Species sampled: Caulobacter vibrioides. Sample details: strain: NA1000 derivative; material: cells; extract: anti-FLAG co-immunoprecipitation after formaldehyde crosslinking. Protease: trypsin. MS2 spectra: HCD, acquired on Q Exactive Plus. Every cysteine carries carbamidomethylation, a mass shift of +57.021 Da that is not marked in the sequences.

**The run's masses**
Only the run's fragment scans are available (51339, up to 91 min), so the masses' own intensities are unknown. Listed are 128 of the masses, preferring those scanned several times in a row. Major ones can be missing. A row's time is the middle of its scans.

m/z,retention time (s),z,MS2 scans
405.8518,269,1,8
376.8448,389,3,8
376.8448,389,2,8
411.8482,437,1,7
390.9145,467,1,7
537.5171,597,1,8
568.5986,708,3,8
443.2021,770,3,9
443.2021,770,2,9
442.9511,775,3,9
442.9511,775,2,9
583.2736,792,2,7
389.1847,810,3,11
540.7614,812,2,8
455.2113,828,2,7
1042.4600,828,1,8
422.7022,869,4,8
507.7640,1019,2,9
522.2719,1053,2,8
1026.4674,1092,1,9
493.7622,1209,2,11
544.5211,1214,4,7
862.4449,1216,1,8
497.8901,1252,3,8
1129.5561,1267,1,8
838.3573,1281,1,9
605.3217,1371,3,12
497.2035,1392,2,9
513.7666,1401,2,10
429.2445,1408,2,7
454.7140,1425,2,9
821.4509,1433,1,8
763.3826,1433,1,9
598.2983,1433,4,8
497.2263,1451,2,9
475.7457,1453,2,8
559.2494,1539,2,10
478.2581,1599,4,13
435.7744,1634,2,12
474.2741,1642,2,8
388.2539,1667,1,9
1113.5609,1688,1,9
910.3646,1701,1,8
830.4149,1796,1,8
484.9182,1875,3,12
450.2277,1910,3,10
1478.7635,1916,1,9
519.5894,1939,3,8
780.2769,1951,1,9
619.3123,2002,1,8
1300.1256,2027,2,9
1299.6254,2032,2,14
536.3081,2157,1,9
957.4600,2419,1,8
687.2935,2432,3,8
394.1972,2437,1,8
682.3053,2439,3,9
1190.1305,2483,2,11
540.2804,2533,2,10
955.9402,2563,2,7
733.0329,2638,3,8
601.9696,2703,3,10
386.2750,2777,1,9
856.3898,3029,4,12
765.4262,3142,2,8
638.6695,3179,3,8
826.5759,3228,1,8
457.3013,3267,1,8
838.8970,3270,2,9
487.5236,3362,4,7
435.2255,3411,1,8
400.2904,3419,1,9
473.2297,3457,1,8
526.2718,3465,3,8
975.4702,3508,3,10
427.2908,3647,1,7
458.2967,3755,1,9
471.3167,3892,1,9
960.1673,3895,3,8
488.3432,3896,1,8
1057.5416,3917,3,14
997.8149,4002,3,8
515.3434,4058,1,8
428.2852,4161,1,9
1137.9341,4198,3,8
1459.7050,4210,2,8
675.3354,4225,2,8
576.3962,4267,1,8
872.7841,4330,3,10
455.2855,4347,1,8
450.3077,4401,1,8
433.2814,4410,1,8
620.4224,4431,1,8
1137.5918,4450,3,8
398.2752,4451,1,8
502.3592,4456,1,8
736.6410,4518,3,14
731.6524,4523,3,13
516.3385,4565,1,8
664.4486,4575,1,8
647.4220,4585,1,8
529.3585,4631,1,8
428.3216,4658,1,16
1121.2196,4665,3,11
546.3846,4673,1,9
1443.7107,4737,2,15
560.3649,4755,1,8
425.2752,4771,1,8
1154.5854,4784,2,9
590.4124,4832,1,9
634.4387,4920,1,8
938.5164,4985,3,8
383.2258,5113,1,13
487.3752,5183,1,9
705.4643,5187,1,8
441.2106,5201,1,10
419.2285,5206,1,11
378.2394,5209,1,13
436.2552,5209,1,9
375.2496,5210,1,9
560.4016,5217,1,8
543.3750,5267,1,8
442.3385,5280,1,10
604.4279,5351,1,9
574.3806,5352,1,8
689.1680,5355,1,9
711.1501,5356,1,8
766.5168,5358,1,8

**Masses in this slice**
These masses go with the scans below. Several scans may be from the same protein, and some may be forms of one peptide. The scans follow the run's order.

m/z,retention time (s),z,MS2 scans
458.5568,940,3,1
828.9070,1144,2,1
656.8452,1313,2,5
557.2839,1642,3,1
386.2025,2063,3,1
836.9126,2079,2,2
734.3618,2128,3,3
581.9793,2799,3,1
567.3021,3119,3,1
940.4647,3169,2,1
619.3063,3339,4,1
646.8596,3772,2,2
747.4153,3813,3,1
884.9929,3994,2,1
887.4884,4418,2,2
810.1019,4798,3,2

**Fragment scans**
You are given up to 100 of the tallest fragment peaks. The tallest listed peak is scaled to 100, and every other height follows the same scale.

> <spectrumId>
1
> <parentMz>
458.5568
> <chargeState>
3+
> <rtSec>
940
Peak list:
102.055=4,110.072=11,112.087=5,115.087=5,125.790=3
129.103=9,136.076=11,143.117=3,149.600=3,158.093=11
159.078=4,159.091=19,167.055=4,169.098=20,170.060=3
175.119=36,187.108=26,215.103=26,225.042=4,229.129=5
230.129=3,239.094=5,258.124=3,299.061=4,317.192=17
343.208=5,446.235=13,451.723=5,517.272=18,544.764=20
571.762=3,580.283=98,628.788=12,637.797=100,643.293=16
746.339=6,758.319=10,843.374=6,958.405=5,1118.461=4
What each peak is:
175.119,y1 +R
317.192,y3 +AA
446.235,y4 +E
517.272,y5 +A
746.339,y7 +ND
451.723,y8^2+ +R
544.764,y9^2+ +W
580.283,y10^2+ +A
637.797,y11^2+ +D
215.103,b2 +VD
158.093,y1-NH3
229.129,y2-NH3
628.788,y11-H2O^2+
187.108,a2
230.129,int(AW-CO)
258.124,int(AW)
102.055,E immonium
112.087,R-NH3 immonium
159.091,W immonium
Likeliest peptide: VDAWRNDAEAAR - 99%

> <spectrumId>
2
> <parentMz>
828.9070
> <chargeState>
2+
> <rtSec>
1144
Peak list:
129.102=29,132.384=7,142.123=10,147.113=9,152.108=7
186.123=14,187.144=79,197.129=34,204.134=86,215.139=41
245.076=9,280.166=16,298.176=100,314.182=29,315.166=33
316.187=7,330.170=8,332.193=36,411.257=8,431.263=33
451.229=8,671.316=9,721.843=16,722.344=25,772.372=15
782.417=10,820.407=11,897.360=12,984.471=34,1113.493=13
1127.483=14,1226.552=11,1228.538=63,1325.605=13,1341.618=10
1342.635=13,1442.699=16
What each peak is:
147.113,y1 +K
204.134,y2 +G
332.193,y3 +Q
431.263,y4 +V
782.417,y7 +HDV
984.471,y9 +SD
1228.538,y11 +DE
1341.618,y12 +I
671.316,y12^2+
1442.699,y13 +T
721.843,y13^2+
772.372,y14^2+ +T
215.139,b2 +IT
316.187,b3 +T
1127.483,b10
1226.552,b11 +V
1325.605,b12 +V
129.102,y1-H2O
186.123,y2-H2O
314.182,y3-H2O
315.166,y3-NH3
197.129,b2-H2O
298.176,b3-H2O
411.257,b4-H2O
187.144,a2
820.407,precursor-NH3^2+
245.076,int(DE)
451.229,int(HDVV)
722.344,y13^2+ isotope
Likeliest peptide: ITTIDESDHDVVQGK - 99%

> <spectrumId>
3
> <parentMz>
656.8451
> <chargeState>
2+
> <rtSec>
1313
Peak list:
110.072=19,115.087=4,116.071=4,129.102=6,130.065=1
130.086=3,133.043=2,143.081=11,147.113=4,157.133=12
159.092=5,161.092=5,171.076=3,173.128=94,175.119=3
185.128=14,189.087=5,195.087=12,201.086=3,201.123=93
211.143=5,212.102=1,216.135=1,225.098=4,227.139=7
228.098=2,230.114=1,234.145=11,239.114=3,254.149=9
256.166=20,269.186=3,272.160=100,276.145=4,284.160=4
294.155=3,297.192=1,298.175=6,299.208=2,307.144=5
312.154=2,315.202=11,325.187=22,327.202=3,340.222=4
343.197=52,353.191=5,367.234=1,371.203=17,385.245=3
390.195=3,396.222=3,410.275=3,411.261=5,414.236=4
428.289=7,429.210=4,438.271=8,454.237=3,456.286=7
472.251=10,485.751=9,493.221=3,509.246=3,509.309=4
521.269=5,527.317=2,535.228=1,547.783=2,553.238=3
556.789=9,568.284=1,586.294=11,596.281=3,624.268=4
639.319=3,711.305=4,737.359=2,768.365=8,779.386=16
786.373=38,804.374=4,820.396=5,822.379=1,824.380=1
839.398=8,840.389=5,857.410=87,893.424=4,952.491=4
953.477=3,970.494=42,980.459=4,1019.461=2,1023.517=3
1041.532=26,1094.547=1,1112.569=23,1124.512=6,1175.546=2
What each peak is:
147.113,y1 +K
234.145,y2 +S
371.203,y3 +H
472.251,y4 +T
586.294,y5 +N
786.373,y7 +EA
857.410,y8 +A
429.210,y8^2+
970.494,y9 +L
485.751,y9^2+
1041.532,y10 +A
521.269,y10^2+
1112.569,y11 +A
556.789,y11^2+
201.123,b2 +SL
272.160,b3 +A
343.197,b4 +A
456.286,b5 +L
527.317,b6 +A
129.102,y1-H2O
130.086,y1-NH3
216.135,y2-H2O
353.191,y3-H2O
454.237,y4-H2O
568.284,y5-H2O
639.319,y6-H2O
768.365,y7-H2O
839.398,y8-H2O
840.389,y8-NH3
952.491,y9-H2O
953.477,y9-NH3
1023.517,y10-H2O
547.783,y11-H2O^2+
254.149,b3-H2O
325.187,b4-H2O
438.271,b5-H2O
509.309,b6-H2O
173.128,a2
315.202,a4
428.289,a5
115.087,int(AA-CO)
143.081,int(AA)
157.133,int(LA-CO)
185.128,int(LA)
201.086,int(AE)
225.098,int(HS)
239.114,int(TH)
256.166,int(LAA)
327.202,int(AALA)
110.072,H immonium
Likeliest peptide: SLAALAEANTHSK - 99%
Apparently also in the isolation window: STGSSNPYNMVR, charge 2, m/z 656.80; its peaks: y1 175.119, b2 189.087, y6 779.386, y7 893.424, y8 980.459, y10 1124.512

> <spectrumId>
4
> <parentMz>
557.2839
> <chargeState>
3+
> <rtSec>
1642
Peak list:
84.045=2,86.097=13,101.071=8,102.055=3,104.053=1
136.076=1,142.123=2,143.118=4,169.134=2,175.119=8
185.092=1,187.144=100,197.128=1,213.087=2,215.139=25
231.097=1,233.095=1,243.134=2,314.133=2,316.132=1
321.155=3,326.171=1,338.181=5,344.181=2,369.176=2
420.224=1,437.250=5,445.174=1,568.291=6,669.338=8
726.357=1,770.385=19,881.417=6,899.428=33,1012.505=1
What each peak is: no assignments
Likeliest peptide: unidentified
Seems to contain ions of: TLETTMVYR, charge 2, m/z 557.28; its peaks: y1 175.119, b2 215.139, y2 338.181, b3 344.181, y3 437.250, y4 568.291, y5 669.338, y6 770.385, y7 899.428

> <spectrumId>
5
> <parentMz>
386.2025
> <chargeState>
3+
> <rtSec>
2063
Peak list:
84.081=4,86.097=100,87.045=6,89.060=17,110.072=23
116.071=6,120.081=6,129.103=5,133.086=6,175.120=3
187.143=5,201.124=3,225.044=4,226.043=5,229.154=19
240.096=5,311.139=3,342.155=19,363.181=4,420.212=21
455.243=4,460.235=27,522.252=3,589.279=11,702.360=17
What each peak is:
175.120,y1 +R
363.181,y3 +GM
460.235,y4 +P
589.279,y5 +E
702.360,y6 +L
420.212,y7^2+ +H
522.252,y9^2+ +GF
455.243,b4
342.155,int(GFH)
86.097,L/I immonium
110.072,H immonium
120.081,F immonium
Likeliest peptide: LGFHLEPGMR - 99%

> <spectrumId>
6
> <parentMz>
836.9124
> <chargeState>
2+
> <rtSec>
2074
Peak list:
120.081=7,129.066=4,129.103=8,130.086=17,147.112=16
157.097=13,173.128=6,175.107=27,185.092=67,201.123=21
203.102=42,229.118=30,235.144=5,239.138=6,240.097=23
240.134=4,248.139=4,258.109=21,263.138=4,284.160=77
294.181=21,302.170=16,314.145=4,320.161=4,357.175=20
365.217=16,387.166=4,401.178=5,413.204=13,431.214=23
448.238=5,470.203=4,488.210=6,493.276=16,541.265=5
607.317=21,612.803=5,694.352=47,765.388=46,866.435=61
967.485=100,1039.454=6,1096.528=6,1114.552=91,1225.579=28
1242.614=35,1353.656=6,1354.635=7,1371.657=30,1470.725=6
What each peak is:
147.112,y1 +K
294.181,y2 +F
365.217,y3 +A
493.276,y4 +Q
607.317,y5 +N
694.352,y6 +S
765.388,y7 +A
866.435,y8 +T
967.485,y9 +T
1114.552,y10 +F
1242.614,y11 +Q
1371.657,y12 +E
1470.725,y13 +V
203.102,b2 +TT
302.170,b3 +V
431.214,b4 +E
129.103,y1-H2O
130.086,y1-NH3
1225.579,y11-NH3
612.803,y11-H2O^2+
1353.656,y12-H2O
1354.635,y12-NH3
185.092,b2-H2O
284.160,b3-H2O
413.204,b4-H2O
541.265,b5-H2O
175.107,a2
173.128,int(TV-CO)
201.123,int(TV)
229.118,int(VE)
240.097,int(EQ-H2O)
258.109,int(EQ)
314.145,int(NQA)
357.175,int(VEQ)
401.178,int(ASNQ)
120.081,F immonium
Likeliest peptide: TTVEQFTTASNQAFK - 99%

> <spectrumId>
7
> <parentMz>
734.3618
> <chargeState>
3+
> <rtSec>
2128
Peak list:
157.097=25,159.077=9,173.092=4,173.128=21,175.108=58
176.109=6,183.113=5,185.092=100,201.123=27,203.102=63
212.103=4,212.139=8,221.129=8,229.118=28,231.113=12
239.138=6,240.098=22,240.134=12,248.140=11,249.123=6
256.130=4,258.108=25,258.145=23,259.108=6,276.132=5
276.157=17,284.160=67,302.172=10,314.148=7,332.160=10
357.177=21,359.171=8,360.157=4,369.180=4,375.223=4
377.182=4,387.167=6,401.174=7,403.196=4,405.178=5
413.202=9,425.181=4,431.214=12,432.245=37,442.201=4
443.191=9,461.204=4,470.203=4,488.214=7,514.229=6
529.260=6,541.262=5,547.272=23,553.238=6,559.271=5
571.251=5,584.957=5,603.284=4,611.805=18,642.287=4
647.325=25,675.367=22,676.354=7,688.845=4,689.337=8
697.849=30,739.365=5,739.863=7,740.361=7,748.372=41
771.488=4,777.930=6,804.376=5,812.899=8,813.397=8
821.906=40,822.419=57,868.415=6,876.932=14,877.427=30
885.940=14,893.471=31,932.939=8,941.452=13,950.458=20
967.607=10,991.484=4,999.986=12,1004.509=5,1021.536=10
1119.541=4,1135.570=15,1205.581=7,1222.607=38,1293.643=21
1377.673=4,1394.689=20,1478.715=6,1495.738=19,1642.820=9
Relative to scan 6, this peptide measures about 528.25 Da heavier. The peaks in common include scan 6's b2, b3 and b4. Shifted by that mass: scan 6's y1 to 675.367 (y6 here), y3 to 893.471 (y8 here), y4 to 1021.536 (y9 here), y5 to 1135.570 (y10 here), y6 to 1222.607 (y11 here).
What each peak is:
276.157,y2 +EK
375.223,y3 +V
432.245,y4 +G
547.272,y5 +D
675.367,y6 +K
893.471,y8 +AF
1021.536,y9 +Q
1135.570,y10 +N
1222.607,y11 +S
611.805,y11^2+
1293.643,y12 +A
647.325,y12^2+
1394.689,y13 +T
697.849,y13^2+
1495.738,y14 +T
748.372,y14^2+
1642.820,y15 +F
821.906,y15^2+
885.940,y16^2+ +Q
950.458,y17^2+ +E
999.986,y18^2+ +V
203.102,b2 +TT
302.172,b3 +V
431.214,b4 +E
559.271,b5 +Q
258.145,y2-H2O
529.260,y5-H2O
1004.509,y9-NH3
1205.581,y11-NH3
1377.673,y13-NH3
688.845,y13-H2O^2+
689.337,y13-NH3^2+
1478.715,y14-NH3
739.365,y14-H2O^2+
739.863,y14-NH3^2+
812.899,y15-H2O^2+
813.397,y15-NH3^2+
876.932,y16-H2O^2+
877.427,y16-NH3^2+
941.452,y17-H2O^2+
991.484,y18-NH3^2+
185.092,b2-H2O
284.160,b3-H2O
413.202,b4-H2O
541.262,b5-H2O
175.108,a2
157.097,int(GV)
159.077,int(AS)
173.092,int(TA)
173.128,int(TV-CO)
183.113,int(TV-H2O)
201.123,int(TV)
221.129,int(FT-CO)
229.118,int(VE)
231.113,int(FT-H2O)
240.098,int(EQ-H2O)
248.140,int(QF-CO)
249.123,int(FT)
258.108,int(EQ)
276.132,int(QF)
314.148,int(NQA)
357.177,int(VEQ)
359.171,int(QFT-H2O)
377.182,int(QFT)
387.167,int(EQF-H2O)
405.178,int(EQF)
176.109,a2 isotope
740.361,y14-NH3^2+ isotope
Likeliest peptide: TTVEQFTTASNQAFKDGVEK - 99%

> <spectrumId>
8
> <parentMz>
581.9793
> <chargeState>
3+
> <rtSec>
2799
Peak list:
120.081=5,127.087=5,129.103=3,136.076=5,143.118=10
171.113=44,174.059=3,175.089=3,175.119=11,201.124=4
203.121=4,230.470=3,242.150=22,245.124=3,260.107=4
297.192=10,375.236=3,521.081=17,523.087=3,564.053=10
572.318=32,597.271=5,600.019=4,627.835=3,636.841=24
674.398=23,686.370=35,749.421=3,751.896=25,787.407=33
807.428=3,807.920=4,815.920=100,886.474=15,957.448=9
What each peak is:
175.119,y1 +R
375.236,y3 +IS
674.398,y5 +WL
886.474,y7 +PD
572.318,y9^2+ +TR
636.841,y10^2+ +E
686.370,y11^2+ +V
751.896,y12^2+ +M
787.407,y13^2+ +A
815.920,y14^2+ +G
171.113,b2 +IG
242.150,b3 +A
245.124,y2-NH3
627.835,y10-H2O^2+
143.118,a2
201.124,int(IS)
260.107,int(GAM)
Likeliest peptide: IGAMVETRPDWLISR - 99%

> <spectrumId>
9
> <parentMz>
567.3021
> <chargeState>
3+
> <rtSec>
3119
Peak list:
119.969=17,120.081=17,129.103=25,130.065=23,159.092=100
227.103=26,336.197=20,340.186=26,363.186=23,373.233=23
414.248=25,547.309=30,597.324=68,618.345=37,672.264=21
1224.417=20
What each peak is:
363.186,y3 +SEK
547.309,y5 +AL
618.345,y6 +A
597.324,b5
129.103,y1-H2O
227.103,int(EP)
340.186,int(PEI)
159.092,W immonium
Likeliest peptide: KEPEILEGWAALSEK - 90%

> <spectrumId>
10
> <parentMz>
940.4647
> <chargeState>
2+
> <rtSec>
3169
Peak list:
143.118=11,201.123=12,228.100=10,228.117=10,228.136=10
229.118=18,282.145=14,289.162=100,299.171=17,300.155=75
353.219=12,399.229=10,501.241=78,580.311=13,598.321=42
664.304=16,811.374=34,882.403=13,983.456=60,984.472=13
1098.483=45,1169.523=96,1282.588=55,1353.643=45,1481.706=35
What each peak is:
289.162,y3 +GGR
501.241,y5 +PD
664.304,y6 +Y
811.374,y7 +F
882.403,y8 +A
983.456,y9 +T
1098.483,y10 +D
1169.523,y11 +A
1353.643,y13 +AI
1481.706,y14 +Q
229.118,b2 +EV
300.155,b3 +A
598.321,b6 +VQA
282.145,b3-H2O
580.311,b6-H2O
201.123,a2
228.136,int(VQ)
299.171,int(AVQ)
Likeliest peptide: EVAVQAIADTAFYPDGGR - 99%

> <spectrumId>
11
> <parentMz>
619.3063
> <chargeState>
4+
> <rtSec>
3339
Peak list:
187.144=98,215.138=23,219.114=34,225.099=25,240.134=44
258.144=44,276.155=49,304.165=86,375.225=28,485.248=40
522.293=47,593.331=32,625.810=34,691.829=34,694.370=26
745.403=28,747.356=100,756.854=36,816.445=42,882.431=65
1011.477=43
What each peak is:
276.155,y2 +EK
375.225,y3 +V
522.293,y4 +F
593.331,y5 +A
694.370,y6 +T
882.431,y8 +GM
1011.477,y9 +E
691.829,y12^2+ +DQK
485.248,b4
745.403,b6 +LF
816.445,b7 +A
258.144,y2-H2O
625.810,y11-NH3^2+
747.356,y13-H2O^2+
219.114,int(FA)
225.099,int(HS)
Likeliest peptide: LFHSLFAFEDQKEGMTAFVEK - 99%

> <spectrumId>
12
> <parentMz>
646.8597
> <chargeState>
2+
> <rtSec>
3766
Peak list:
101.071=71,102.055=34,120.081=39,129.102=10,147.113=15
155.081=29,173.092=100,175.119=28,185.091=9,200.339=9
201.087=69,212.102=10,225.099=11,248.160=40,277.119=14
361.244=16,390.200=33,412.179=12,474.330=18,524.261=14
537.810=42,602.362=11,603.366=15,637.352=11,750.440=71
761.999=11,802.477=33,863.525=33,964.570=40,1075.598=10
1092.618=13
What each peak is:
147.113,y1 +K
248.160,y2 +T
361.244,y3 +L
474.330,y4 +L
603.366,y5 +E
750.440,y6 +F
863.525,y7 +L
964.570,y8 +T
1092.618,y9 +Q
201.087,b2 +AE
129.102,y1-H2O
1075.598,y9-NH3
537.810,y9-H2O^2+
412.179,b4-H2O
173.092,a2
277.119,int(FE)
390.200,int(LFE)
101.071,Q immonium
102.055,E immonium
120.081,F immonium
Likeliest peptide: AEQTLFELLTK - 99%

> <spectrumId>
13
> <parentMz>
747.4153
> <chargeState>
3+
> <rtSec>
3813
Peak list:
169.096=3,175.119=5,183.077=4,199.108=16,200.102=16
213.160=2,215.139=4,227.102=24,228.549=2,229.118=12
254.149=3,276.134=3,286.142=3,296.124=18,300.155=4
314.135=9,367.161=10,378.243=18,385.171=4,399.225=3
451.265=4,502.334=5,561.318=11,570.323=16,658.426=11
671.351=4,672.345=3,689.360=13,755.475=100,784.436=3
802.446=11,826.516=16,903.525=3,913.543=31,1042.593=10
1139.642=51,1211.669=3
What each peak is:
175.119,y1 +R
502.334,y4 +TLI
658.426,y6 +GV
755.475,y7 +P
378.243,y7^2+
826.516,y8 +A
913.543,y9 +S
1042.593,y10 +E
1139.642,y11 +P
570.323,y11^2+
200.102,b2 +AQ
689.360,b6
802.446,b7 +I
561.318,y11-H2O^2+
183.077,b2-NH3
671.351,b6-H2O
672.345,b6-NH3
784.436,b7-H2O
169.096,int(AP)
199.108,int(PE-CO)
213.160,int(IV)
215.139,int(TL)
227.102,int(PE)
229.118,int(VE)
254.149,int(PGV)
276.134,int(QF)
296.124,int(PES-H2O)
300.155,int(VEA)
314.135,int(PES)
385.171,int(APES)
Likeliest peptide: AQFQTLIVEAPESAPGVTLIR - 99%

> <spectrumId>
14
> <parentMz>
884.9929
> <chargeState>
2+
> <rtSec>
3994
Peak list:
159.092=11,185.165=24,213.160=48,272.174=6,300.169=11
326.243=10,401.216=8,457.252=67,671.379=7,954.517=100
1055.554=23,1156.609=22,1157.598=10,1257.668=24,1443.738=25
What each peak is:
457.252,y4
671.379,y6 +TI
954.517,y8 +PW
1055.554,y9 +T
1156.609,y10 +T
1257.668,y11 +T
1443.738,y12 +W
213.160,b2 +LV
326.243,b3 +I
185.165,a2
272.174,int(IW-CO)
300.169,int(IW)
401.216,int(IWT)
159.092,W immonium
Likeliest peptide: LVIWTTTPWTIPANR - 99%

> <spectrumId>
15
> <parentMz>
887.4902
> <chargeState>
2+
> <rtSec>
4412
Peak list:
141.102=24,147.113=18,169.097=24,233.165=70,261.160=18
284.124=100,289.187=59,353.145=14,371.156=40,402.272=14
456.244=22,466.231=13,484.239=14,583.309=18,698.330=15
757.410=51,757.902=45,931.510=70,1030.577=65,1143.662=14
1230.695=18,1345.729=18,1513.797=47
What each peak is:
147.113,y1 +K
289.187,y3 +AA
402.272,y4 +I
931.510,y9
1030.577,y10 +V
1143.662,y11 +L
1230.695,y12 +S
1345.729,y13 +D
757.410,y15^2+ +PA
261.160,b2 +IF
233.165,a2
141.102,int(PA-CO)
169.097,int(PA)
284.124,int(PAD)
371.156,int(PADS)
484.239,int(PADSL)
583.309,int(PADSLV)
Likeliest peptide: IFPADSLVDETLAIAAK - 90%

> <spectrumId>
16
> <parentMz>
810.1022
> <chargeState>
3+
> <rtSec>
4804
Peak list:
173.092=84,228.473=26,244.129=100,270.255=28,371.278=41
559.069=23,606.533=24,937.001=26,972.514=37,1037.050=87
What each peak is:
937.001,y18^2+
972.514,y19^2+ +A
173.092,b2 +TA
244.129,b3 +A
Likeliest peptide: TAAIQAMAVAIREDADAILTANAK - 60% / other - 40%

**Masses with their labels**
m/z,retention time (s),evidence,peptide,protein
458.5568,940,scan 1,VDAWRNDAEAAR,ileS
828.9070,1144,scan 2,ITTIDESDHDVVQGK,suhB
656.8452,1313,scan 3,SLAALAEANTHSK,"PHB granule-associated protein, phasin2 (A0A0H3CBK2)"
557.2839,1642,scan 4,unknown,-
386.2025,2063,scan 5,LGFHLEPGMR,nadD
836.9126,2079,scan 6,TTVEQFTTASNQAFK,"PHB granule-associated protein, phasin2 (A0A0H3CBK2)"
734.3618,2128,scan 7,TTVEQFTTASNQAFKDGVEK,"PHB granule-associated protein, phasin2 (A0A0H3CBK2)"
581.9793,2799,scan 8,IGAMVETRPDWLISR,ileS
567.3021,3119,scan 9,KEPEILEGWAALSEK,ileS
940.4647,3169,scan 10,EVAVQAIADTAFYPDGGR,ileS
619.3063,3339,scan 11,LFHSLFAFEDQKEGMTAFVEK,enoyl-CoA hydratase (A0A0H3C490)
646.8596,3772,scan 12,AEQTLFELLTK,suhB
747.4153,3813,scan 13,AQFQTLIVEAPESAPGVTLIR,enoyl-CoA hydratase (A0A0H3C490)
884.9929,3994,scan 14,LVIWTTTPWTIPANR,ileS
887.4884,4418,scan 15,IFPADSLVDETLAIAAK,enoyl-CoA hydratase (A0A0H3C490)
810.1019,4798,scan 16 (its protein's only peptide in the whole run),TAAIQAMAVAIREDADAILTANAK (uncertain),"proA, if the peptide is right (rests on one peptide)"

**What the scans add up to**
- Scans 1, 8, 9, 10 and 14: 5 peptides of Isoleucine--tRNA ligase (ileS, Q9AAA5). These scans cover residues 31-45, 243-257, 473-490, 493-507 and 834-845 of its 969 residues.
- Scans 2 and 12: 2 peptides of Inositol-1-monophosphatase (suhB, Q9A3D5). These scans cover residues 40-50 and 222-236 of its 256 residues.
- Scans 3, 6 and 7: 3 peptides of PHB granule-associated protein, phasin2 (CCNA_02242, A0A0H3CBK2). These scans cover residues 9-41 of its 144 residues.
- Scans 11, 13 and 15: 3 peptides of enoyl-CoA hydratase (CCNA_00006, A0A0H3C490). These scans cover residues 2-22, 184-200 and 234-254 of its 262 residues.